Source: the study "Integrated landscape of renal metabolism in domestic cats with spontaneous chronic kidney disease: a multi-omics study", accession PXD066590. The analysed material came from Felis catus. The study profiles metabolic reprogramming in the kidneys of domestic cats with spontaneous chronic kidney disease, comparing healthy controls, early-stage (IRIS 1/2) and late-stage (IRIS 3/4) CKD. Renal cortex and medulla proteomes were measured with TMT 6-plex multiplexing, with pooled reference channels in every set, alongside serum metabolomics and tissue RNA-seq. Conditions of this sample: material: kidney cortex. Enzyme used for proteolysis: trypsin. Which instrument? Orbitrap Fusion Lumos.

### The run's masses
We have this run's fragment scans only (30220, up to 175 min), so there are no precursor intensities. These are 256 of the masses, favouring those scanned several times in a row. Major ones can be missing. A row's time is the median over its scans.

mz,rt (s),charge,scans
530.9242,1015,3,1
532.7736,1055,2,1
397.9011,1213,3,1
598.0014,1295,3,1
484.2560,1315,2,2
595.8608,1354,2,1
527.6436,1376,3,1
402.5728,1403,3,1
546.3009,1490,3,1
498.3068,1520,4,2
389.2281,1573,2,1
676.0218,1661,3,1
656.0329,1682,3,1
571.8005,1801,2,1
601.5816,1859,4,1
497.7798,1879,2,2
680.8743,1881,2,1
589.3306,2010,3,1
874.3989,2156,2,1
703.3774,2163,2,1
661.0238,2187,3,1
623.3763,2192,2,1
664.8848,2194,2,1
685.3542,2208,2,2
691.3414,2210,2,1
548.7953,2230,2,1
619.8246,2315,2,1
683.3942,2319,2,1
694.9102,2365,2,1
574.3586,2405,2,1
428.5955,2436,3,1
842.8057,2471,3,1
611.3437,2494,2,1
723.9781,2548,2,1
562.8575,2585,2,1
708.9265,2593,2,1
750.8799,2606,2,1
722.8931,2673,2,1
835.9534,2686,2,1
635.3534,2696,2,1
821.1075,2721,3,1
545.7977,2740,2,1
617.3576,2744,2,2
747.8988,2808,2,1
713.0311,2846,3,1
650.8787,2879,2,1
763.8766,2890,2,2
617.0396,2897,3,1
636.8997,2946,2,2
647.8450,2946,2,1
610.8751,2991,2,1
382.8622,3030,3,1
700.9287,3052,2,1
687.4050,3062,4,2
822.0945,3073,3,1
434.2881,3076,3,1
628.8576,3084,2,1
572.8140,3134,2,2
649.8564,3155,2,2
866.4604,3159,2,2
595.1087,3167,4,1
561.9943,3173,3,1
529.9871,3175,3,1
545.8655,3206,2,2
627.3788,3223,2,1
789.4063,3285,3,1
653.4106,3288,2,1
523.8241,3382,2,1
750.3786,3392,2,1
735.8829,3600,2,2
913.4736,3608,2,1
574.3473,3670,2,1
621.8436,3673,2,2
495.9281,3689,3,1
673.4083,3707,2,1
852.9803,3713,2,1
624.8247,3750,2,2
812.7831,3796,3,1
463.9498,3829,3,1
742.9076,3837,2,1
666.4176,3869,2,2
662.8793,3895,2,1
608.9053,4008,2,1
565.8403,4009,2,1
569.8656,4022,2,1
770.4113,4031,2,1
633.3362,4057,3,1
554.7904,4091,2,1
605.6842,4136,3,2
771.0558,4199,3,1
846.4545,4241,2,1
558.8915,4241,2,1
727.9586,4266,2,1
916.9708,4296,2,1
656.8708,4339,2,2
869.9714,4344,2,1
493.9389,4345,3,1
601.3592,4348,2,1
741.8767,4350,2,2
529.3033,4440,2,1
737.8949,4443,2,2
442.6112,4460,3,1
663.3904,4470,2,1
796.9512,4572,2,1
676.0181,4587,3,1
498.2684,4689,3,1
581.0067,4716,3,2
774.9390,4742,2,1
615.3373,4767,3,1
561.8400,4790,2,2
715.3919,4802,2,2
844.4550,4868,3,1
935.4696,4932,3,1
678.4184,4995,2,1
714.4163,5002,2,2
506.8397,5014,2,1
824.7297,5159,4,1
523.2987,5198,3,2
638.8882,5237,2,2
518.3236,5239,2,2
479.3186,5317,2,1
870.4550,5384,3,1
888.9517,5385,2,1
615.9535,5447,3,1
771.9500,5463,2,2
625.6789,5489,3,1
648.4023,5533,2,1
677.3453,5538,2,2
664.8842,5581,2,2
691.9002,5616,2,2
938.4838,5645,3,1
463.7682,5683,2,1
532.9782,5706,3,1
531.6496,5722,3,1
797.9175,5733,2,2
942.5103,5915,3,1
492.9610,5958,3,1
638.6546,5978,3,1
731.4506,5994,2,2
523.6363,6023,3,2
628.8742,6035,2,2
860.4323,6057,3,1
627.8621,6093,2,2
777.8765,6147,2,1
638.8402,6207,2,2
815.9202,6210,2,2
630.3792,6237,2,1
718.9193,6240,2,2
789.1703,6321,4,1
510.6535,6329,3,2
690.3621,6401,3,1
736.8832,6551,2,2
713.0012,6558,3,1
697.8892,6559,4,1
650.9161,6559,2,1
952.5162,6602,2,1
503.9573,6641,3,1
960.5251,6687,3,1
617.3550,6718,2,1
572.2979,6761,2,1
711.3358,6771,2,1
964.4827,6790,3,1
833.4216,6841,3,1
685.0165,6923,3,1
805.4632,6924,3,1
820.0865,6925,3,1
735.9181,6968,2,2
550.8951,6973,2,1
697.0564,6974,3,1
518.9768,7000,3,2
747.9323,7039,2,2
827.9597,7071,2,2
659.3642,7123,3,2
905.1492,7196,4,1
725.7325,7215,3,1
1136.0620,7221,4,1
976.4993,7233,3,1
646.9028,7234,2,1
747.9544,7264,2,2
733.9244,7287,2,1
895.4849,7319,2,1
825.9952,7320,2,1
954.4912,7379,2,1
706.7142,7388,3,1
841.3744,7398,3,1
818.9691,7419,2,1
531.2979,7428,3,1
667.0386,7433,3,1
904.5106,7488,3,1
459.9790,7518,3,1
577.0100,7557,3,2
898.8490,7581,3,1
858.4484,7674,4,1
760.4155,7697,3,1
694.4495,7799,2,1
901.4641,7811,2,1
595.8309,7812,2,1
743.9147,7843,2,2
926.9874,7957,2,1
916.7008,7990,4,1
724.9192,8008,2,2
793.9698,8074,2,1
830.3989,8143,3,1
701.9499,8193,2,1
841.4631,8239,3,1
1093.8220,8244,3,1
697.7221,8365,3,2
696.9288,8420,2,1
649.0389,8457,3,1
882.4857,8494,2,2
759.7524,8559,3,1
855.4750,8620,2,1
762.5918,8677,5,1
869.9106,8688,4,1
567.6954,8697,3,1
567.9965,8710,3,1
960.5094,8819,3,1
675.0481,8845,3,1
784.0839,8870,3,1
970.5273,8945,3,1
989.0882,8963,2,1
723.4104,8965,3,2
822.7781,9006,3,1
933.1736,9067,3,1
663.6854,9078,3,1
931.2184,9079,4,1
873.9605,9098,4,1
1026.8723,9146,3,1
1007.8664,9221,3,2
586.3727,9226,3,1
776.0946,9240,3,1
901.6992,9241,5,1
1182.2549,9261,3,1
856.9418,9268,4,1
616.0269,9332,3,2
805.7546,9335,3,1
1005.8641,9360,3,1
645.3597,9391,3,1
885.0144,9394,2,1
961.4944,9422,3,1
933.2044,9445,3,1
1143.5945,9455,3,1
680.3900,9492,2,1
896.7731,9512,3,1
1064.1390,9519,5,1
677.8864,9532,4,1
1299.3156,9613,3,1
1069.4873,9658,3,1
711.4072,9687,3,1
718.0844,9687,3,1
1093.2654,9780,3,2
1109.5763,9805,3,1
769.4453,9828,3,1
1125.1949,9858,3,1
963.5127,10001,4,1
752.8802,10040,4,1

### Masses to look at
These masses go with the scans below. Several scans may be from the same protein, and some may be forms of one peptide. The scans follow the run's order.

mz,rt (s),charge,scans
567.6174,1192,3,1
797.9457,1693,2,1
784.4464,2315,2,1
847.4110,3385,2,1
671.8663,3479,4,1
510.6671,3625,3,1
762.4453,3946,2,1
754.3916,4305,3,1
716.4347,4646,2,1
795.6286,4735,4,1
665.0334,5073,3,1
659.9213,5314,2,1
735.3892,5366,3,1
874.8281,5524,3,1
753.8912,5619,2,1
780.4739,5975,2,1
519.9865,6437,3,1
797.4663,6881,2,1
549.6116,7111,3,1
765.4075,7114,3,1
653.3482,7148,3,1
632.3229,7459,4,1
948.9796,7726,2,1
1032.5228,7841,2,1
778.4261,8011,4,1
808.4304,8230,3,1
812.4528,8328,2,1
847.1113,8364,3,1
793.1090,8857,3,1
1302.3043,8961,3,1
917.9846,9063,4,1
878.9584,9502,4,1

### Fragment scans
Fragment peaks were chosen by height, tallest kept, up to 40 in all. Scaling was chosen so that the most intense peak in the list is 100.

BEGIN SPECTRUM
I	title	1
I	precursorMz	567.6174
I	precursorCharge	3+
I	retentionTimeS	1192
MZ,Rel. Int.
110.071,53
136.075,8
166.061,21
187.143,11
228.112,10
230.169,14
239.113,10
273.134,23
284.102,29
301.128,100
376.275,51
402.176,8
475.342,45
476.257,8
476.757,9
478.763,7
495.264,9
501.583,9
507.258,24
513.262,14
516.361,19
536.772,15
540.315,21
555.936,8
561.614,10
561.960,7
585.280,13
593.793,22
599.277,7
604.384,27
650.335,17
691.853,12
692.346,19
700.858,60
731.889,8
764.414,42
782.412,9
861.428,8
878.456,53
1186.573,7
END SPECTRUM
Peak labels: 376.275 y(1) +K(+229.16); 475.342 y(2) +V; 604.384 y(3) +E; 764.414 y(4) +C(+57.02); 878.456 y(5) +N; 536.772 y(7)^2+ +GH; 1186.573 y(8) +N; 593.793 y(8)^2+; 650.335 y(9)^2+ +I; 700.858 y(10)^2+ +T; 513.262 y(11)^3+ +H; 301.128 b(2) +YH; 402.176 b(3) +T; 861.428 y(5)-NH3; 585.280 y(8)-NH3^2+; 691.853 y(10)-H2O^2+; 692.346 y(10)-NH3^2+; 273.134 a(2); 561.614 p-H2O^3+; 239.113 internal HT; 110.071 immonium H; 136.075 immonium Y; 230.169 cleaved tag
Top hit: YHTINGHNC(+57.02)EVK(+229.16)
Posterior probability: 0.99
Protein: RRM domain-containing protein (HNRNPA3, A0ABI7ZHC8)

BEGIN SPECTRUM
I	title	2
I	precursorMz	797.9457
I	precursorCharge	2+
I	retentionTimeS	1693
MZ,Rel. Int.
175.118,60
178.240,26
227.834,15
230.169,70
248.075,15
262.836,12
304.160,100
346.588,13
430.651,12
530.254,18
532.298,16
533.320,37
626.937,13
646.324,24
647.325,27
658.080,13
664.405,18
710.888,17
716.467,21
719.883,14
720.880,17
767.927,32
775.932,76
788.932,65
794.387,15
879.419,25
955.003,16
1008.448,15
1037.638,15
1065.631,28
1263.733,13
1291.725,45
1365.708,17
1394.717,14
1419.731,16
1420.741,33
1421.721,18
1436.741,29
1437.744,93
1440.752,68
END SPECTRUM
Peak labels: 175.118 y(1) +R; 304.160 y(2) +E; 530.254 y(4) +PE; 879.419 y(7) +TFT; 716.467 b(2) +(+229.16)-K(+229.16)E; 1065.631 b(5) +TFT; 533.320 b(5)^2+; 1291.725 b(7) +PE; 710.888 b(8)^2+ +E; 1037.638 a(5); 1263.733 a(7); 788.932 p-H2O^2+; 230.169 cleaved tag
Top hit: (+229.16)-K(+229.16)ETFTPEER
Posterior probability: 0.99
Protein: 2-oxoadipate dehydrogenase complex component E1 (DHTKD1, A0ABI7Y358)

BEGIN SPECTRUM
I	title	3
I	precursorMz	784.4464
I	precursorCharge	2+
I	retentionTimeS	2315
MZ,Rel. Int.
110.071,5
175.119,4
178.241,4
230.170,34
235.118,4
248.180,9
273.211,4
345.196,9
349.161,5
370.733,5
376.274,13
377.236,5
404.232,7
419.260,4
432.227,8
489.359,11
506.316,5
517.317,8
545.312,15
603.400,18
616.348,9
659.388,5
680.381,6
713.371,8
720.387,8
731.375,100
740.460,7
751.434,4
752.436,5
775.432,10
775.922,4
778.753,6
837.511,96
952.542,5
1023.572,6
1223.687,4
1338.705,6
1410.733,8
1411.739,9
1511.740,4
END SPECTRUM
Peak labels: 376.274 y(1) +K(+229.16); 489.359 y(2) +L; 603.400 y(3) +N; 740.460 y(4) +H; 837.511 y(5) +P; 419.260 y(5)^2+; 952.542 y(6) +D; 1023.572 y(7) +A; 1223.687 y(9) +SI; 345.196 b(1) +(+229.16)-D; 432.227 b(2) +S; 545.312 b(3) +I; 616.348 b(4) +A; 731.375 b(5) +D; 713.371 b(5)-H2O; 404.232 a(2); 517.317 a(3); 775.432 p-H2O^2+; 775.922 p-NH3^2+; 235.118 internal PH; 349.161 internal PHN; 110.071 immonium H; 230.170 cleaved tag
Top hit: (+229.16)-DSIADPHNLK(+229.16)
Posterior probability: 0.99
Protein: Fumarylacetoacetase-like C-terminal domain-containing protein (FAHD2A, A0ABI7Y0I2)

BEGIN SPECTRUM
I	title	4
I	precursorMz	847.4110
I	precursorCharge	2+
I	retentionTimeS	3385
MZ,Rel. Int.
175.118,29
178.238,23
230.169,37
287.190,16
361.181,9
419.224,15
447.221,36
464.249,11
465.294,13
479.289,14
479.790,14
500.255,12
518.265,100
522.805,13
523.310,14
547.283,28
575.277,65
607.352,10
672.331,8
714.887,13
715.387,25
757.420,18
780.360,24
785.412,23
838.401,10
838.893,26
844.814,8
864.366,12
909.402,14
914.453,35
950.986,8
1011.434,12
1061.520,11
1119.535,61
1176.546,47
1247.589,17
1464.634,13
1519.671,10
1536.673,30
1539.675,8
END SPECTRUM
Peak labels: 175.118 y(1) +R; 518.265 y(5); 780.360 y(7) +FD; 909.402 y(8) +E; 1119.535 y(10) +PI; 287.190 b(1) +(+229.16)-G; 447.221 b(2) +C(+57.02); 575.277 b(3) +Q; 672.331 b(4) +P; 785.412 b(5) +I; 914.453 b(6) +E; 1061.520 b(7) +F; 1176.546 b(8) +D; 1247.589 b(9) +A; 500.255 y(5)-H2O; 419.224 a(2); 547.283 a(3); 757.420 a(5); 838.401 p-H2O^2+; 838.893 p-NH3^2+; 230.169 cleaved tag
Top hit: (+229.16)-GC(+57.02)QPIEFDATGNR
Posterior probability: 0.99
Protein: Integrin subunit alpha V (ITGAV, A0ABI7YCS4)

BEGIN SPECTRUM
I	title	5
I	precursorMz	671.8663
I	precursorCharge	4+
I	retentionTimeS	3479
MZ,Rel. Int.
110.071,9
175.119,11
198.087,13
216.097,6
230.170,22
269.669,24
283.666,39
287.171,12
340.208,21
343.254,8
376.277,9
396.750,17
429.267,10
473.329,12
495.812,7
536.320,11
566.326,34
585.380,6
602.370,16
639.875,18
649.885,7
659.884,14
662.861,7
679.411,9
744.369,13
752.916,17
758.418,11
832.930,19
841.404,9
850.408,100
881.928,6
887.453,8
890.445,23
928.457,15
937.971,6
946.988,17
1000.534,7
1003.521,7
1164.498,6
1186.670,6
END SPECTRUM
Peak labels: 376.277 y(1) +K(+229.16); 473.329 y(2) +P; 495.812 y(4)^2+ +C(+57.02)K(+229.16); 602.370 y(6)^2+ +NV; 659.884 y(7)^2+ +D; 752.916 y(9)^2+ +GE; 832.930 y(10)^2+ +C(+57.02); 890.445 y(11)^2+ +D; 946.988 y(12)^2+ +L; 1003.521 y(13)^2+ +L; 429.267 b(2) +(+229.16)-QA; 566.326 b(3) +H; 283.666 b(3)^2+; 679.411 b(4) +I; 340.208 b(4)^2+; 396.750 b(5)^2+ +L; 881.928 y(11)-NH3^2+; 110.071 immonium H; 230.170 cleaved tag
Top hit: (+229.16)-QAHILLDC(+57.02)GEDNVC(+57.02)K(+229.16)PK(+229.16)
Posterior probability: 0.99
Protein: Integrin subunit alpha V (ITGAV, A0ABI7YCS4)

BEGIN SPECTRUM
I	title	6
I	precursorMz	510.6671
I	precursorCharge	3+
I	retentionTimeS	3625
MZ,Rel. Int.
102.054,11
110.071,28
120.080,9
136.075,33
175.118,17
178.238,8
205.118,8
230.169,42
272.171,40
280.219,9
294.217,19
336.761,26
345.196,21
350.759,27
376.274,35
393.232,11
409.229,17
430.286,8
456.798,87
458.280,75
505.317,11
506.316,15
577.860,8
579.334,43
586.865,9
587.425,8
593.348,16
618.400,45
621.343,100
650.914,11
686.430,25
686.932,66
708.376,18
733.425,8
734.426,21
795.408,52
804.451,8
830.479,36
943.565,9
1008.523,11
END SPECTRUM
Peak labels: 376.274 y(1) +K(+229.16); 505.317 y(2) +E; 618.400 y(3) +L; 733.425 y(4) +D; 830.479 y(5) +P; 943.565 y(6) +L; 587.425 b(1) +(+229.16)-K(+229.16); 294.217 b(1)^2+; 350.759 b(2)^2+ +L; 456.798 b(4)^2+ +PD; 577.860 b(6)^2+ +LE; 102.054 immonium E; 230.169 cleaved tag
Top hit: (+229.16)-K(+229.16)LPDLEK(+229.16)
Posterior probability: 0.99
Protein: Golgi-resident adenosine 3',5'-bisphosphate 3'-phosphatase (BPNT2, A0ABI7Y142)

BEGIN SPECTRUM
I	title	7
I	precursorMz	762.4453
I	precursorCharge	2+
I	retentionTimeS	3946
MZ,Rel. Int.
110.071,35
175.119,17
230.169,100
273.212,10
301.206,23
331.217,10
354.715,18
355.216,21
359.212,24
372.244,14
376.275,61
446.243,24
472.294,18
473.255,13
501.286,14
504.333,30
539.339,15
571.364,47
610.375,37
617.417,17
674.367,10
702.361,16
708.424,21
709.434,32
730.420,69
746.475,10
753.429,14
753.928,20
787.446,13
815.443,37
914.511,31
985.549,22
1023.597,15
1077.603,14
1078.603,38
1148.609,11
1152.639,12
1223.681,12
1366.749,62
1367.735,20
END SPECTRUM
Peak labels: 376.275 y(1) +K(+229.16); 539.339 y(2) +Y; 610.375 y(3) +A; 1023.597 y(7); 1152.639 y(8) +E; 1223.681 y(9) +A; 301.206 b(1) +(+229.16)-A; 372.244 b(2) +A; 501.286 b(3) +E; 702.361 b(5) +NS; 815.443 b(6) +L; 914.511 b(7) +V; 985.549 b(8) +A; 1148.609 b(9) +Y; 273.212 a(1); 674.367 a(5); 787.446 a(6); 753.928 p-NH3^2+; 230.169 cleaved tag
Top hit: (+229.16)-AAENSLVAYK(+229.16)
Posterior probability: 0.99
Protein: 14-3-3 domain-containing protein (YWHAE, A0ABI8AMK1)

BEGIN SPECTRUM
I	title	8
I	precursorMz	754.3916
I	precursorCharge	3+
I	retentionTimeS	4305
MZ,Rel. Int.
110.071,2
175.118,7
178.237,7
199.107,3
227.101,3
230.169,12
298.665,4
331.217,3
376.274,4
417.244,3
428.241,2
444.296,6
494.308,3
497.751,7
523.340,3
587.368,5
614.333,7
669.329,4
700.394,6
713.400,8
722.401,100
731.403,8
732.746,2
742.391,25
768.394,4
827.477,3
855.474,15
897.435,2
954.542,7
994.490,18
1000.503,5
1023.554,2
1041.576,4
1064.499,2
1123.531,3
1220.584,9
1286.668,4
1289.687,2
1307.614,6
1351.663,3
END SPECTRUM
Peak labels: 175.118 y(1) +R; 417.244 y(3) +IE; 669.329 y(5) +HD; 768.394 y(6) +V; 897.435 y(7) +E; 994.490 y(8) +P; 497.751 y(8)^2+; 1123.531 y(9) +E; 1220.584 y(10) +P; 1307.614 y(11) +S; 614.333 b(4); 742.391 b(5) +Q; 855.474 b(6) +L; 954.542 b(7) +V; 1041.576 b(8) +S; 1023.554 b(8)-H2O; 827.477 a(6); 110.071 immonium H; 230.169 cleaved tag
Top hit: (+229.16)-GPTEQLVSPEPEVHDIER
Posterior probability: 0.99
Protein: protein-serine/threonine phosphatase (RAB21, A0ABI7ZDG1)

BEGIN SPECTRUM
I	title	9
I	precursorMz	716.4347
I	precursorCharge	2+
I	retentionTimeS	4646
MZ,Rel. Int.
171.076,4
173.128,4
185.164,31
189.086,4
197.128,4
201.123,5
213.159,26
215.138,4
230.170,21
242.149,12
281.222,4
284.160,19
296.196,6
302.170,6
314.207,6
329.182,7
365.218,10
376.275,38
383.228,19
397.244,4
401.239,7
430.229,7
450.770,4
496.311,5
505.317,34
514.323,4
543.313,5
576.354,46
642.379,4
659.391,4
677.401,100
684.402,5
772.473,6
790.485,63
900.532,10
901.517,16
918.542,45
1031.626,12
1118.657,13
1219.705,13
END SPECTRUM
Peak labels: none
Top hit: unknown

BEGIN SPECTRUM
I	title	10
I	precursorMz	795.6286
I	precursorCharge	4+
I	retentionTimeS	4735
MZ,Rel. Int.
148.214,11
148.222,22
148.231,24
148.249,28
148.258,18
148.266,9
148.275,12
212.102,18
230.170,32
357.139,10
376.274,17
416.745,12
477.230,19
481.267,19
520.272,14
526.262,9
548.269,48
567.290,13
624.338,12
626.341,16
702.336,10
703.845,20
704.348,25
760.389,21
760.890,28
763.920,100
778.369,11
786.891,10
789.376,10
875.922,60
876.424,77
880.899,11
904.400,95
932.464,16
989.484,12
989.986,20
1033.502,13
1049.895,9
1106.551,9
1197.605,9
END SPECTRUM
Peak labels: 376.274 y(1) +K(+229.16); 416.745 y(5)^2+; 481.267 y(6)^2+ +E; 567.290 y(8)^2+ +GD; 703.845 y(10)^2+ +C(+57.02)I; 760.389 y(11)^2+ +L; 875.922 y(13)^2+ +C(+57.02)A; 932.464 y(14)^2+ +L; 989.484 y(15)^2+ +N; 477.230 b(2) +(+229.16)-SC(+57.02); 548.269 b(3) +A; 702.336 b(5) +PG; 789.376 b(6) +S; 904.400 b(7) +D; 520.272 a(3); 212.102 internal PN; 357.139 internal PGSD; 526.262 internal PNSNL; 230.170 cleaved tag; 704.348 y(10)^2+ isotope; 760.890 y(11)^2+ isotope; 876.424 y(13)^2+ isotope; 989.986 y(15)^2+ isotope
Top hit: (+229.16)-SC(+57.02)APGSDPNSNLC(+57.02)ALC(+57.02)IGDERGENK(+229.16)
Posterior probability: 0.99
Protein: Lactotransferrin (LTF, A0ABI7ZHK1)

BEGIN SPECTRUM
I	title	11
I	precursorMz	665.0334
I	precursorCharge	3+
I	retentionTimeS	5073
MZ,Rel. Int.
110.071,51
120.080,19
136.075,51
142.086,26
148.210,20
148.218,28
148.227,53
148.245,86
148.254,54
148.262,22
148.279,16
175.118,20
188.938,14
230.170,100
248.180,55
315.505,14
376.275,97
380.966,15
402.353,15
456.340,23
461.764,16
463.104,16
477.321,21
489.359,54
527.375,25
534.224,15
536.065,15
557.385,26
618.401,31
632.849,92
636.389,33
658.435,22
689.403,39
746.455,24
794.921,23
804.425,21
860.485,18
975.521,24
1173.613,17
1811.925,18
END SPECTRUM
Peak labels: 376.275 y(1) +K(+229.16); 489.359 y(2) +I; 618.401 y(3) +E; 746.455 y(4) +Q; 456.340 b(2) +(+229.16)-IL; 557.385 b(3) +T; 658.435 b(4) +T; 860.485 b(6) +SD; 975.521 b(7) +D; 230.170 cleaved tag
Top hit: (+229.16)-ILTTSDDSNAQEIK(+229.16)
Posterior probability: 0.99
Protein: Lipid droplet-associated hydrolase (LDAH, A0ABI7X6N9)

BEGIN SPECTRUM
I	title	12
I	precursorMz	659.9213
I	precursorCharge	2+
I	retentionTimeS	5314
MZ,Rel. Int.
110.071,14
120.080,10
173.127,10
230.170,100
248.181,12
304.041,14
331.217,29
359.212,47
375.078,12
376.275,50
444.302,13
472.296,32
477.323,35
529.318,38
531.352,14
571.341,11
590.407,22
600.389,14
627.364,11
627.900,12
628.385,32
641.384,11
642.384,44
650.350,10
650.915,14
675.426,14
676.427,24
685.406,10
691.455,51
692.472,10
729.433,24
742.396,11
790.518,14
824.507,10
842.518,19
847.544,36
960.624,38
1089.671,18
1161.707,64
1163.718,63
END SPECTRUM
Peak labels: 376.275 y(1) +K(+229.16); 477.323 y(2) +T; 590.407 y(3) +L; 691.455 y(4) +T; 790.518 y(5) +V; 847.544 y(6) +G; 960.624 y(7) +L; 359.212 b(1) +(+229.16)-E; 472.296 b(2) +L; 529.318 b(3) +G; 628.385 b(4) +V; 729.433 b(5) +T; 842.518 b(6) +L; 824.507 b(6)-H2O; 331.217 a(1); 444.302 a(2); 600.389 a(4); 650.915 p-H2O^2+; 230.170 cleaved tag
Top hit: (+229.16)-ELGVTLTK(+229.16)
Posterior probability: 0.99
Protein: glycogenin glucosyltransferase (GYG1, A0ABI7YEY8)

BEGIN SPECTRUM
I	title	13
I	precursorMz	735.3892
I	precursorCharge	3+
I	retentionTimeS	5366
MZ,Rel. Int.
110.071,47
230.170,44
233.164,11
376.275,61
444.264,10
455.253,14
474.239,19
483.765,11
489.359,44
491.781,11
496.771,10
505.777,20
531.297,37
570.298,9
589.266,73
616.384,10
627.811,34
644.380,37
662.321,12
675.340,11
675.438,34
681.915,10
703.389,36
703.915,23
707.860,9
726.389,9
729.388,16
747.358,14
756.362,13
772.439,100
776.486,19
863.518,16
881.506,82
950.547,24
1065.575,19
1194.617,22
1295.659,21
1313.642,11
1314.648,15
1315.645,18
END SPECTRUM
Peak labels: 376.275 y(1) +K(+229.16); 489.359 y(2) +L; 675.438 y(3) +W; 776.486 y(4) +T; 863.518 y(5) +S; 950.547 y(6) +S; 1065.575 y(7) +D; 1194.617 y(8) +E; 1295.659 y(9) +T; 444.264 b(2) +(+229.16)-DV; 531.297 b(3) +S; 644.380 b(4) +I; 772.439 b(5) +Q; 455.253 b(6)^2+ +H; 505.777 b(7)^2+ +T; 570.298 b(8)^2+ +E; 627.811 b(9)^2+ +D; 707.860 y(10)-H2O^2+; 496.771 b(7)-H2O^2+; 662.321 b(10)-H2O^2+; 756.362 b(12)-H2O^2+; 616.384 a(4); 729.388 p-H2O^3+; 110.071 immonium H; 230.170 cleaved tag
Top hit: (+229.16)-DVSIQHTEDSSTWLK(+229.16)
Posterior probability: 0.99
Protein: Serpin domain-containing protein (SERPING1, A0ABI7Y7Z6)

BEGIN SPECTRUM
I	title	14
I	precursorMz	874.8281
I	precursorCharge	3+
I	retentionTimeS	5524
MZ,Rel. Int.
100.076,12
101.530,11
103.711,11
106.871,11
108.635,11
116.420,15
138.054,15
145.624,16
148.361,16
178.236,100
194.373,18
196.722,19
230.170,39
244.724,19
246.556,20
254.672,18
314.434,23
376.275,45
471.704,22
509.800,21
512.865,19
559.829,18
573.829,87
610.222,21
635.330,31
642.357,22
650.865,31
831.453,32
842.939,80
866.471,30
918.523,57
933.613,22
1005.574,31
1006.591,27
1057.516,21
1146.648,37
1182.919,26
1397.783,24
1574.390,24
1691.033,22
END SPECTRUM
Peak labels: 376.275 y(1) +K(+229.16); 1005.574 y(7); 509.800 b(6)^2+; 1146.648 b(7) +Q; 573.829 b(7)^2+; 650.865 b(9)^2+ +PG; 642.357 b(9)-NH3^2+; 230.170 cleaved tag
Top hit: (+229.16)-K(+229.16)DSSAAQPGVAFSVDNTIK(+229.16)
Posterior probability: 0.85
Protein: Leucine-rich repeat protein SHOC-2 (SHOC2, A0ABI7W0R2)

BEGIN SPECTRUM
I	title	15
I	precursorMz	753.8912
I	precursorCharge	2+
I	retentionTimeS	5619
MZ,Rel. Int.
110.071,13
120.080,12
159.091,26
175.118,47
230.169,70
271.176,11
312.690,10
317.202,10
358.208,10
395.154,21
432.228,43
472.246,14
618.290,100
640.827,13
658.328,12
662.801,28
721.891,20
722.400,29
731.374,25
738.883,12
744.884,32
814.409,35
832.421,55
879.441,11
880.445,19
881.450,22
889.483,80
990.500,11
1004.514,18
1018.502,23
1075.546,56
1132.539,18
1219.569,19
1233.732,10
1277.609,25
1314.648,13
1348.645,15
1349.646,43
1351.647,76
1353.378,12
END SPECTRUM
Peak labels: 175.118 y(1) +R; 889.483 y(7); 1004.514 y(8) +D; 1075.546 y(9) +A; 317.202 b(1) +(+229.16)-S; 432.228 b(2) +D; 618.290 b(4) +AD; 731.374 b(5) +I; 832.421 b(6) +T; 1018.502 b(7) +W; 1132.539 b(8) +N; 1219.569 b(9) +S; 271.176 y(2)-NH3; 358.208 y(3)-NH3; 472.246 y(4)-NH3; 658.328 y(5)-NH3; 814.409 b(6)-H2O; 1314.648 b(10)-H2O; 990.500 a(7); 744.884 p-H2O^2+; 159.091 immonium W; 230.169 cleaved tag
Top hit: (+229.16)-SDADITWNSLR
Posterior probability: 0.99
Protein: Lactotransferrin (LTF, A0ABI7ZHK1)

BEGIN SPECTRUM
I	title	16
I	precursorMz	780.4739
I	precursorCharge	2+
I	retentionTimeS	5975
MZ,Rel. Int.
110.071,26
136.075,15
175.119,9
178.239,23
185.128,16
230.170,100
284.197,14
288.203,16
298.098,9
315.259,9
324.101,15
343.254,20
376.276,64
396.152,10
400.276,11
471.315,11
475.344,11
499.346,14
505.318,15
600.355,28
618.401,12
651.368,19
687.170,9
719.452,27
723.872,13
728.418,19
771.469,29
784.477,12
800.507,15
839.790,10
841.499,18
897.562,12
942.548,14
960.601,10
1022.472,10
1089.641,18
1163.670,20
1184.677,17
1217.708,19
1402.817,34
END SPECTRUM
Peak labels: 376.276 y(1) +K(+229.16); 505.318 y(2) +E; 618.401 y(3) +L; 719.452 y(4) +T; 960.601 y(6) +QL; 1089.641 y(7) +E; 1217.708 y(8) +Q; 343.254 b(1) +(+229.16)-L; 471.315 b(2) +Q; 600.355 b(3) +E; 728.418 b(4) +Q; 841.499 b(5) +L; 942.548 b(6) +T; 1184.677 b(8) +LE; 315.259 a(1); 771.469 p-H2O^2+; 230.170 cleaved tag
Top hit: (+229.16)-LQEQLTLEK(+229.16)
Posterior probability: 0.99
Protein: LIM domain 7 (LMO7, A0ABI7W017)

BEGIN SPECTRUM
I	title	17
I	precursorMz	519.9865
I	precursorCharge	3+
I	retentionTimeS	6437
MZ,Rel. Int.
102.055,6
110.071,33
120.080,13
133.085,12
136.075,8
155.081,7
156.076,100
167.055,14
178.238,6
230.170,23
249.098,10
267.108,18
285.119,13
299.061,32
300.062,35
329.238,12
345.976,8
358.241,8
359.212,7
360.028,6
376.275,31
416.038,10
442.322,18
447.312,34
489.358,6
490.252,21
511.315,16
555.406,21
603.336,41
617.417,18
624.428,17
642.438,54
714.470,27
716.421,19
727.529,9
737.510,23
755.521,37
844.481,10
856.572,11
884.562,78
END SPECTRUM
Peak labels: 376.275 y(1) +K(+229.16); 447.312 y(2) +A; 617.417 y(4) +GI; 714.470 y(5) +P; 359.212 b(1) +(+229.16)-E; 490.252 b(2) +M; 603.336 b(3) +I; 716.421 b(4) +I; 844.481 b(5) +Q; 102.055 immonium E; 230.170 cleaved tag
Top hit: (+229.16)-EMIIQPGIAK(+229.16)
Posterior probability: 0.99
Protein: Rab-GAP TBC domain-containing protein (TBC1D13, A0ABI8AHB0)

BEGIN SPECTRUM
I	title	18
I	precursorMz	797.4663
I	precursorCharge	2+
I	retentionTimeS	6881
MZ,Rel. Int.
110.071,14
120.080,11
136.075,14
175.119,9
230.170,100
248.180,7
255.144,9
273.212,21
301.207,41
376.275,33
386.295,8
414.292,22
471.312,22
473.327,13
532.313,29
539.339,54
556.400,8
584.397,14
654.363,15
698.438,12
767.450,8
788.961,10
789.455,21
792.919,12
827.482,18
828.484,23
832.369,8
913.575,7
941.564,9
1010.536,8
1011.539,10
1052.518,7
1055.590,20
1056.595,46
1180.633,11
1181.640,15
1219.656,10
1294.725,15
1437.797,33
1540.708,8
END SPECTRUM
Peak labels: 376.275 y(1) +K(+229.16); 539.339 y(2) +Y; 654.363 y(3) +D; 767.450 y(4) +I; 1010.536 y(6) +NE; 1180.633 y(8) +GL; 301.207 b(1) +(+229.16)-A; 414.292 b(2) +L; 471.312 b(3) +G; 584.397 b(4) +L; 698.438 b(5) +N; 827.482 b(6) +E; 1055.590 b(8) +ID; 273.212 a(1); 386.295 a(2); 556.400 a(4); 136.075 immonium Y; 230.170 cleaved tag; 1181.640 y(8) isotope
Top hit: (+229.16)-ALGLNEIDYK(+229.16)
Posterior probability: 0.99
Protein: Unconventional myosin-VI (MYO6, A0ABI7XDY8)

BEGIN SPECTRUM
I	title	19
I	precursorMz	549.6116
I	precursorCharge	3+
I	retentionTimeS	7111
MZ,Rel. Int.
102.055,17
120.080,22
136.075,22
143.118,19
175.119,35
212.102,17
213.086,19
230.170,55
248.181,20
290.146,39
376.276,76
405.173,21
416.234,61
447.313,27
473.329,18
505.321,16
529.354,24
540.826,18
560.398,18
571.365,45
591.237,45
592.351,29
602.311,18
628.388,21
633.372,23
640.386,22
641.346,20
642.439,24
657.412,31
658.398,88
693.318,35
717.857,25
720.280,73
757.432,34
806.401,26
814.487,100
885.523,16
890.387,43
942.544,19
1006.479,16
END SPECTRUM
Peak labels: 175.119 y(1) +R; 693.318 y(5); 806.401 y(6) +I; 1006.479 y(8) +EA; 416.234 b(2) +(+229.16)-AD; 641.346 b(4) +PQ; 102.055 immonium E; 230.170 cleaved tag
Top hit: (+229.16)-ADPQEAINC(+57.02)LMR
Posterior probability: 0.99
Protein: NSF attachment protein alpha (NAPA, A0ABI8AB29)

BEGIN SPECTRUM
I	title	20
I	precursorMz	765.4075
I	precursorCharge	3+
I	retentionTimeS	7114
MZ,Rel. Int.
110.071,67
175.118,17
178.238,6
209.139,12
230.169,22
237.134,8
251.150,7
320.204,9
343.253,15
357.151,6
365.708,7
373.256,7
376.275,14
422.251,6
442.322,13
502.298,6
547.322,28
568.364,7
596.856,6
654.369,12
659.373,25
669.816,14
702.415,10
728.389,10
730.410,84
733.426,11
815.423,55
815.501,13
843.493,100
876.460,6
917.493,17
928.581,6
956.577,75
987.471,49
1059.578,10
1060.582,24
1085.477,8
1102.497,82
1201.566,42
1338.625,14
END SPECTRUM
Peak labels: 175.118 y(1) +R; 373.256 y(3) +VV; 502.298 y(4) +E; 728.389 y(6) +PE; 815.423 y(7) +S; 987.471 y(9) +GD; 1102.497 y(10) +N(+0.98); 1201.566 y(11) +V; 1338.625 y(12) +H; 669.816 y(12)^2+; 343.253 b(1) +(+229.16)-L; 442.322 b(2) +V; 659.373 b(4) +GC(+57.02); 730.410 b(5) +A; 843.493 b(6) +I; 956.577 b(7) +I; 547.322 b(8)^2+ +H; 596.856 b(9)^2+ +V; 654.369 b(10)^2+ +N(+0.98); 1085.477 y(10)-NH3; 702.415 a(5); 815.501 a(6); 928.581 a(7); 209.139 internal HV-CO; 237.134 internal HV; 251.150 internal IH; 110.071 immonium H; 230.169 cleaved tag
Top hit: (+229.16)-LVGC(+57.02)AIIHVN(+0.98)GDSPEEVVR
Posterior probability: 0.99
Protein: 2-oxoadipate dehydrogenase complex component E1 (DHTKD1, A0ABI7Y358)

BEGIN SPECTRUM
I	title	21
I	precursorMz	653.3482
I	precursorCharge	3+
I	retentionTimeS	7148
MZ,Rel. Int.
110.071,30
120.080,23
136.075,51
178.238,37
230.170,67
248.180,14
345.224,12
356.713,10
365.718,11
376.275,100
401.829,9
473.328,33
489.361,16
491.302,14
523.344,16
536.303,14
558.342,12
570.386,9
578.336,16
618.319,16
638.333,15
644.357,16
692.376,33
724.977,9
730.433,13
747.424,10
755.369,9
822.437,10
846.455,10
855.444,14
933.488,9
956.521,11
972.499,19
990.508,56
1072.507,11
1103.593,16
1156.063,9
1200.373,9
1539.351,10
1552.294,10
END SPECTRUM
Peak labels: 376.275 y(1) +K(+229.16); 491.302 y(2) +D; 578.336 y(3) +S; 692.376 y(4) +N; 855.444 y(5) +Y; 644.357 b(3) +(+229.16)-WID; 846.455 b(5) +TT; 933.488 b(6) +S; 990.508 b(7) +G; 1103.593 b(8) +I; 972.499 b(7)-H2O; 136.075 immonium Y; 230.170 cleaved tag
Top hit: (+229.16)-WIDTTSGIYNSDK(+229.16)
Posterior probability: 0.99
Protein: LIM domain 7 (LMO7, A0ABI7W017)

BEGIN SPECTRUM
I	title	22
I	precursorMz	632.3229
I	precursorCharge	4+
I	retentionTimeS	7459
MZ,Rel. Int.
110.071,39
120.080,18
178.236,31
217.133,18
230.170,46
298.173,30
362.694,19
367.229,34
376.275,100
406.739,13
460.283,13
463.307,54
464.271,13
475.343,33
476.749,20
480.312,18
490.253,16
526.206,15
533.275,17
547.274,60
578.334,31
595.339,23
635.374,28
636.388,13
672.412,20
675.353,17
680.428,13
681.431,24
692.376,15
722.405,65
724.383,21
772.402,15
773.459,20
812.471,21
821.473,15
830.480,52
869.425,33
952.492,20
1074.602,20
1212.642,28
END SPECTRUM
Peak labels: 376.275 y(1) +K(+229.16); 463.307 y(2) +S; 578.334 y(3) +D; 692.376 y(4) +N; 367.229 b(1) +(+229.16)-H; 480.312 b(2) +L; 595.339 b(3) +N(+0.98); 298.173 b(3)^2+; 724.383 b(4) +E; 362.694 b(4)^2+; 952.492 b(6) +ID; 476.749 b(6)^2+; 1212.642 b(8) +LF; 675.353 b(9)^2+ +H; 869.425 b(12)^2+ +C(+57.02)ID; 772.402 y(5)-NH3; 526.206 internal HC(+57.02)ID; 110.071 immonium H; 120.080 immonium F; 230.170 cleaved tag
Top hit: (+229.16)-HLN(+0.98)EIDLFHC(+57.02)IDPNDSK(+229.16)
Posterior probability: 0.99
Protein: Prostaglandin E synthase 3 (PTGES3, A0ABI7X6W0)

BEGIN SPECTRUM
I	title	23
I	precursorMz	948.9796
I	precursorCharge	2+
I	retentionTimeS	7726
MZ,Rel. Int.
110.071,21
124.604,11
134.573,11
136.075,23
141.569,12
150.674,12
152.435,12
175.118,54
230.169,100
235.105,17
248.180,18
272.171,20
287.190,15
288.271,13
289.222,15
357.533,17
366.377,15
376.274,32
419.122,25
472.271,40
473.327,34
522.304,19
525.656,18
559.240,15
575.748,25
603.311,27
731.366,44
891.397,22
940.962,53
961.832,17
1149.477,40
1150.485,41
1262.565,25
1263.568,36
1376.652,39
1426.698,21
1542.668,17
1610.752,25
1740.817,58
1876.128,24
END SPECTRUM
Peak labels: 175.118 y(1) +R; 522.304 y(4) +AYL; 1610.752 y(13); 287.190 b(1) +(+229.16)-G; 472.271 b(3) +GQ; 603.311 b(4) +M; 731.366 b(5) +Q; 891.397 b(6) +C(+57.02); 1149.477 b(8) +EE; 1262.565 b(9) +L; 419.122 internal C(+57.02)EE; 136.075 immonium Y; 230.169 cleaved tag; 1150.485 b(8) isotope; 1263.568 b(9) isotope
Top hit: (+229.16)-GGQMQC(+57.02)EELIAYLR
Posterior probability: 0.99
Protein: Integrin subunit alpha V (ITGAV, A0ABI7YCS4)

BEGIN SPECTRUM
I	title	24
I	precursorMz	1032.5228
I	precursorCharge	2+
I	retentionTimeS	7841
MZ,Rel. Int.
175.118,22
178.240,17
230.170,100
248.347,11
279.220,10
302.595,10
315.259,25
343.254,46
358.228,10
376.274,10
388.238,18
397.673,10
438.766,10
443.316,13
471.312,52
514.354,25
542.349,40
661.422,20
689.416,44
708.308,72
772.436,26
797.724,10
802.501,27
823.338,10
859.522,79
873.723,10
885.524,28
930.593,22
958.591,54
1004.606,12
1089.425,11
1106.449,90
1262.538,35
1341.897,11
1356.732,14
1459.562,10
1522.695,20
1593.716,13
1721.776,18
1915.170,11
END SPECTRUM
Peak labels: 175.118 y(1) +R; 708.308 y(6); 823.338 y(7) +D; 1106.449 y(10) +PGE; 1262.538 y(12) +GV; 1522.695 y(14) +FL; 1593.716 y(15) +A; 1721.776 y(16) +Q; 343.254 b(1) +(+229.16)-L; 471.312 b(2) +Q; 542.349 b(3) +A; 689.416 b(4) +F; 802.501 b(5) +L; 859.522 b(6) +G; 958.591 b(7) +V; 1356.732 b(11); 1089.425 y(10)-NH3; 315.259 a(1); 443.316 a(2); 514.354 a(3); 661.422 a(4); 930.593 a(7); 230.170 cleaved tag
Top hit: (+229.16)-LQAFLGVPGEDQGC(+57.02)TSR
Posterior probability: 0.99
Protein: Angiotensinogen (AGT, A0ABI7XUA2)

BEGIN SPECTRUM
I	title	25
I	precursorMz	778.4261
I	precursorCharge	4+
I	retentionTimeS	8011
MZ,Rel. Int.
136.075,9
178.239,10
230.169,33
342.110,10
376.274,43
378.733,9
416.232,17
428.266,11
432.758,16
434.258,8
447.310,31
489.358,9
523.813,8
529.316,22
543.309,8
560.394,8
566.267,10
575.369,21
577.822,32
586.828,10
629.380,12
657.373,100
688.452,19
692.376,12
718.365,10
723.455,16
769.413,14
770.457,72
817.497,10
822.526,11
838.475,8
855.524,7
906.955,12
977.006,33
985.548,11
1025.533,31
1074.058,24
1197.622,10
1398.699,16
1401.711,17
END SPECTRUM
Peak labels: 376.274 y(1) +K(+229.16); 447.310 y(2) +A; 575.369 y(3) +Q; 688.452 y(4) +L; 817.497 y(5) +E; 977.006 y(16)^2+; 1025.533 y(17)^2+ +P; 1074.058 y(18)^2+ +P; 416.232 b(2) +(+229.16)-GE; 529.316 b(3) +L; 657.373 b(4) +Q; 770.457 b(5) +L; 692.376 y(11)-H2O^2+; 629.380 a(4); 136.075 immonium Y; 230.169 cleaved tag
Top hit: (+229.16)-GELQLPPPPPPGHYGAWAAQELQAK(+229.16)
Posterior probability: 0.99
Protein: PSP proline-rich domain-containing protein (SF3B2, A0ABI8ART7)

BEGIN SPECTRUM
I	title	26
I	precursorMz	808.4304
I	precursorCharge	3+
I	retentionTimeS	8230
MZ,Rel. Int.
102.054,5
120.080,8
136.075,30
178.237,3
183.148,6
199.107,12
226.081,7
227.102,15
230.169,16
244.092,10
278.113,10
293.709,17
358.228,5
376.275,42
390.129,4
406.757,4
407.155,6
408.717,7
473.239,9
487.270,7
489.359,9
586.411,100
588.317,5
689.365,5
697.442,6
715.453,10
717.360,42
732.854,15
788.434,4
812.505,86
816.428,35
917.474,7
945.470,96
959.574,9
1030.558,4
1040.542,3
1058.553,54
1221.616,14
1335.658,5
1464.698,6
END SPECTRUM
Peak labels: 376.275 y(1) +K(+229.16); 489.359 y(2) +I; 586.411 y(3) +P; 293.709 y(3)^2+; 715.453 y(4) +E; 812.505 y(5) +P; 406.757 y(5)^2+; 959.574 y(6) +F; 358.228 b(1) +(+229.16)-Q; 487.270 b(2) +E; 588.317 b(3) +T; 717.360 b(4) +E; 816.428 b(5) +V; 945.470 b(6) +E; 1058.553 b(7) +L; 1221.616 b(8) +Y; 1335.658 b(9) +N; 1464.698 b(10) +E; 697.442 y(4)-H2O; 1040.542 b(7)-H2O; 689.365 a(4); 788.434 a(5); 917.474 a(6); 1030.558 a(7); 199.107 internal PE-CO; 226.081 internal NE-H2O; 227.102 internal PE; 244.092 internal NE; 278.113 internal YN; 407.155 internal YNE; 102.054 immonium E; 120.080 immonium F; 136.075 immonium Y; 230.169 cleaved tag
Top hit: (+229.16)-QETEVELYNEFPEPIK(+229.16)
Posterior probability: 0.99
Protein: Ras-related protein Rab-7a (RAB7A, A0ABI7WZ28)

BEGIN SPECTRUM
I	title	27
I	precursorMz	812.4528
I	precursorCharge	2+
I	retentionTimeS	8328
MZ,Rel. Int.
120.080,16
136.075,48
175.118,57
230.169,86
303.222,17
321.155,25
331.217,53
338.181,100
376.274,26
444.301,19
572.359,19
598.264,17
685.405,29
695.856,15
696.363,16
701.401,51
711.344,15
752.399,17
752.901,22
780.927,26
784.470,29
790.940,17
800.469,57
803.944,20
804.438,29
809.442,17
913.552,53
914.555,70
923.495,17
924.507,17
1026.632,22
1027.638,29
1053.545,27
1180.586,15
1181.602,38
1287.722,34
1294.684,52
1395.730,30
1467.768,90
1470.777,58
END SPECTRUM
Peak labels: 175.118 y(1) +R; 338.181 y(2) +Y; 598.264 y(4) +ME; 711.344 y(5) +I; 923.495 y(7) +VL; 331.217 b(1) +(+229.16)-T; 444.301 b(2) +L; 572.359 b(3) +Q; 701.401 b(4) +E; 800.469 b(5) +V; 913.552 b(6) +L; 1026.632 b(7) +I; 321.155 y(2)-NH3; 303.222 a(1); 803.944 p-NH3^2+; 136.075 immonium Y; 230.169 cleaved tag
Top hit: (+229.16)-TLQEVLIMEYR
Posterior probability: 0.99
Protein: 3-hydroxyisobutyryl-CoA hydrolase (HIBCH, A0ABI7ZCK7)

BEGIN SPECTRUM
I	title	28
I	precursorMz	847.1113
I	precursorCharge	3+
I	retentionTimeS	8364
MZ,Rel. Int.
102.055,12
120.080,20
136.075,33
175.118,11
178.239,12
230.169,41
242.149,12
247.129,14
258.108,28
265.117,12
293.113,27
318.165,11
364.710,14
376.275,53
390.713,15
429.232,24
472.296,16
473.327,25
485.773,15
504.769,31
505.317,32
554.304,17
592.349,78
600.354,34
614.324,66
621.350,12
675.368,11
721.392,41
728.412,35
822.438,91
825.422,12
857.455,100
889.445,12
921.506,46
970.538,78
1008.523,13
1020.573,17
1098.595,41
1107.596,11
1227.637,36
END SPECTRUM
Peak labels: 376.275 y(1) +K(+229.16); 505.317 y(2) +E; 592.349 y(3) +S; 721.392 y(4) +E; 822.438 y(5) +T; 921.506 y(6) +V; 1020.573 y(7) +V; 472.296 b(2) +(+229.16)-EL; 600.354 b(3) +Q; 728.412 b(4) +Q; 857.455 b(5) +E; 970.538 b(6) +L; 1098.595 b(7) +Q; 1227.637 b(8) +E; 242.149 internal LQ; 258.108 internal QE; 265.117 internal EY-CO; 293.113 internal EY; 429.232 internal EVVT; 102.055 immonium E; 136.075 immonium Y; 230.169 cleaved tag
Top hit: (+229.16)-ELQQELQEYEVVTESEK(+229.16)
Posterior probability: 0.99
Protein: BSD domain-containing protein (SYAP1, A0ABI7W1V5)

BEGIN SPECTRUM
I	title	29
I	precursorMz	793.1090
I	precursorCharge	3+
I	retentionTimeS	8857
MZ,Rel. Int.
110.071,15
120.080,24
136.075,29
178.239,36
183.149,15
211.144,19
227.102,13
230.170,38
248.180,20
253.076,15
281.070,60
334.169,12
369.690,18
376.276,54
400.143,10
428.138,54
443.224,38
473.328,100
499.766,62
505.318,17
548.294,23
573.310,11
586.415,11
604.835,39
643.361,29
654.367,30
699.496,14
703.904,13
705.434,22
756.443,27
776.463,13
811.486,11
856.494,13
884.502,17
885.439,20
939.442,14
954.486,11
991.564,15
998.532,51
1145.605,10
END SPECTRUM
Peak labels: 376.276 y(1) +K(+229.16); 505.318 y(2) +E; 705.434 y(4) +SI; 776.463 y(5) +A; 991.564 y(7) +SQ; 643.361 b(4); 756.443 b(5) +L; 884.502 b(6) +Q; 1145.605 b(8) +NF; 120.080 immonium F; 230.170 cleaved tag
Top hit: (+229.16)-ANEVLQNFLQSQASIEK(+229.16)
Posterior probability: 0.99
Protein: GB1/RHD3-type G domain-containing protein (GBP6, A0ABI7YYN4)

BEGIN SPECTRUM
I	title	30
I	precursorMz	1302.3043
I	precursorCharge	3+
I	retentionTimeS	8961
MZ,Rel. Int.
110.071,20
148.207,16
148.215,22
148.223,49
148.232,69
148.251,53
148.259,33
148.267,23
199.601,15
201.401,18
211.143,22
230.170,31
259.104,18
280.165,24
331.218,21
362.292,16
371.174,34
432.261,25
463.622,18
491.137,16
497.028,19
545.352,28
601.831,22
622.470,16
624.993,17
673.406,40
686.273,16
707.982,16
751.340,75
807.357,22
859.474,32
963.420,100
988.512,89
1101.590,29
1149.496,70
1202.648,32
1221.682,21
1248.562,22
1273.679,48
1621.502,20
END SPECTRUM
Peak labels: none
Top hit: unidentified

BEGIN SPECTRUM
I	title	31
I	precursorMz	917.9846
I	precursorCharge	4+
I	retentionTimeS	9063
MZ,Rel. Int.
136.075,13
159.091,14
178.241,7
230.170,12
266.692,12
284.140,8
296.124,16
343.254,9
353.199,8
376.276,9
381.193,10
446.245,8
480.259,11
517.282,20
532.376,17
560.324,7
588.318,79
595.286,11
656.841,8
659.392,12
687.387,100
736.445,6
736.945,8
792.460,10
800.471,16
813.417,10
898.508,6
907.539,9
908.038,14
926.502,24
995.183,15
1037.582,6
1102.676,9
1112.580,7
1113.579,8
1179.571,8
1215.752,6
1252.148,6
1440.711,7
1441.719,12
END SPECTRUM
Peak labels: 532.376 y(2) +K(+229.16)R; 266.692 y(2)^2+; 1102.676 y(8); 1215.752 y(9) +I; 736.445 y(11)^2+ +QQ; 800.471 y(12)^2+ +Q; 907.539 y(14)^2+ +TI; 1252.148 y(20)^2+; 446.245 b(2) +(+229.16)-SE; 517.282 b(3) +A; 588.318 b(4) +A; 687.387 b(5) +V; 560.324 a(4); 659.392 a(5); 284.140 internal PW; 381.193 internal PPW; 480.259 internal VPPW; 595.286 internal PPWVD; 159.091 immonium W; 230.170 cleaved tag; 736.945 y(11)^2+ isotope; 908.038 y(14)^2+ isotope
Top hit: (+229.16)-SEAAVPPWVDSNDEETIQQQILALSADK(+229.16)R
Posterior probability: 0.90
Protein: BSD domain-containing protein (SYAP1, A0ABI7W1V5)

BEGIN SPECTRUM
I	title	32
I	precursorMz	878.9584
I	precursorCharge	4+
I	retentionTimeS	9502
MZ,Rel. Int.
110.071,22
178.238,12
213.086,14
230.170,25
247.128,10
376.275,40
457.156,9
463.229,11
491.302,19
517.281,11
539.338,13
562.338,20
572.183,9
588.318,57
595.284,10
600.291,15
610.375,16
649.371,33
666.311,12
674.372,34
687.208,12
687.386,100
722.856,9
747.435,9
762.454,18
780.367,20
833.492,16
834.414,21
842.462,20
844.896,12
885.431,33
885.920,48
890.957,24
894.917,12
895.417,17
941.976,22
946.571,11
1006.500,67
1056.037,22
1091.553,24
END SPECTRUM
Against scan 31, this peptide measures about 156.10 Da lighter. Shared peaks include that scan's b(3), b(4) and b(5). Shifted by that mass: that scan's y(2) to 376.275 (y(1) here), y(8) to 946.571 (y(7) here).
Peak labels: 376.275 y(1) +K(+229.16); 491.302 y(2) +D; 562.338 y(3) +A; 649.371 y(4) +S; 762.454 y(5) +L; 833.492 y(6) +A; 946.571 y(7) +L; 517.281 b(3) +(+229.16)-SEA; 588.318 b(4) +A; 687.386 b(5) +V; 595.284 internal PPWVD; 230.170 cleaved tag
Top hit: (+229.16)-SEAAVPPWVDSNDEETIQQQILALSADK(+229.16)
Posterior probability: 0.90
Protein: BSD domain-containing protein (SYAP1, A0ABI7W1V5)

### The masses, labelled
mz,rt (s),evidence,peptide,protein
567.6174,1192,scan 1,YHTINGHNC(+57.02)EVK(+229.16),HNRNPA3
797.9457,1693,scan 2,(+229.16)-K(+229.16)ETFTPEER,DHTKD1
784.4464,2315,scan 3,(+229.16)-DSIADPHNLK(+229.16),FAHD2A
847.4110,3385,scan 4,(+229.16)-GC(+57.02)QPIEFDATGNR,ITGAV
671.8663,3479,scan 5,(+229.16)-QAHILLDC(+57.02)GEDNVC(+57.02)K(+229.16)PK(+229.16),ITGAV
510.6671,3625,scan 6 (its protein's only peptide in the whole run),(+229.16)-K(+229.16)LPDLEK(+229.16),BPNT2 (rests on one peptide)
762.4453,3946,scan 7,(+229.16)-AAENSLVAYK(+229.16),YWHAE
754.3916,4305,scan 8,(+229.16)-GPTEQLVSPEPEVHDIER,RAB21
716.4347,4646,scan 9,no label,-
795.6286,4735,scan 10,(+229.16)-SC(+57.02)APGSDPNSNLC(+57.02)ALC(+57.02)IGDERGENK(+229.16),LTF
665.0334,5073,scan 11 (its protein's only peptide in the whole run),(+229.16)-ILTTSDDSNAQEIK(+229.16),LDAH (rests on one peptide)
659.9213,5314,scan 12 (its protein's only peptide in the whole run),(+229.16)-ELGVTLTK(+229.16),GYG1 (rests on one peptide)
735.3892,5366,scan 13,(+229.16)-DVSIQHTEDSSTWLK(+229.16),SERPING1
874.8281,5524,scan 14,(+229.16)-K(+229.16)DSSAAQPGVAFSVDNTIK(+229.16),SHOC2
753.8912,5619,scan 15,(+229.16)-SDADITWNSLR,LTF
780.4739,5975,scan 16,(+229.16)-LQEQLTLEK(+229.16),LMO7
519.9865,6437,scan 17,(+229.16)-EMIIQPGIAK(+229.16),TBC1D13
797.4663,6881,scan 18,(+229.16)-ALGLNEIDYK(+229.16),MYO6
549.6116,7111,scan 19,(+229.16)-ADPQEAINC(+57.02)LMR,NAPA
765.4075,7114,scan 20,(+229.16)-LVGC(+57.02)AIIHVN(+0.98)GDSPEEVVR,DHTKD1
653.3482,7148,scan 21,(+229.16)-WIDTTSGIYNSDK(+229.16),LMO7
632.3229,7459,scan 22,(+229.16)-HLN(+0.98)EIDLFHC(+57.02)IDPNDSK(+229.16),PTGES3
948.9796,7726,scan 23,(+229.16)-GGQMQC(+57.02)EELIAYLR,ITGAV
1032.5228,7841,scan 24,(+229.16)-LQAFLGVPGEDQGC(+57.02)TSR,AGT
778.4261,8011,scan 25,(+229.16)-GELQLPPPPPPGHYGAWAAQELQAK(+229.16),SF3B2
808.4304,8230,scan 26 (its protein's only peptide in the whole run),(+229.16)-QETEVELYNEFPEPIK(+229.16),RAB7A (rests on one peptide)
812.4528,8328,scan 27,(+229.16)-TLQEVLIMEYR,HIBCH
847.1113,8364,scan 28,(+229.16)-ELQQELQEYEVVTESEK(+229.16),SYAP1
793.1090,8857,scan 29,(+229.16)-ANEVLQNFLQSQASIEK(+229.16),GBP6
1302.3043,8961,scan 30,no label,-
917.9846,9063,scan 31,(+229.16)-SEAAVPPWVDSNDEETIQQQILALSADK(+229.16)R,SYAP1
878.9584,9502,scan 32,(+229.16)-SEAAVPPWVDSNDEETIQQQILALSADK(+229.16),SYAP1

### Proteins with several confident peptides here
- Scans 2 and 20: 2 peptides of 2-oxoadipate dehydrogenase complex component E1 (DHTKD1, A0ABI7Y358). These scans cover residues 156-164 and 390-408 of its 920 residues.
- Scans 4, 5 and 23: 3 peptides of Integrin subunit alpha V (ITGAV, A0ABI7YCS4). These scans cover residues 95-107, 559-572 and 618-634 of its 1061 residues.
- Scans 10 and 15: 2 peptides of Lactotransferrin (LTF, A0ABI7ZHK1). These scans cover residues 461-471 and 509-533 of its 723 residues.
- Scans 16 and 21: 2 peptides of LIM domain 7 (LMO7, A0ABI7W017). These scans cover residues 1269-1281 and 1454-1462 of its 1788 residues.
- Scans 28, 31 and 32: 3 peptides of BSD domain-containing protein (SYAP1, A0ABI7W1V5). These scans cover residues 126-154 and 342-358 of its 375 residues.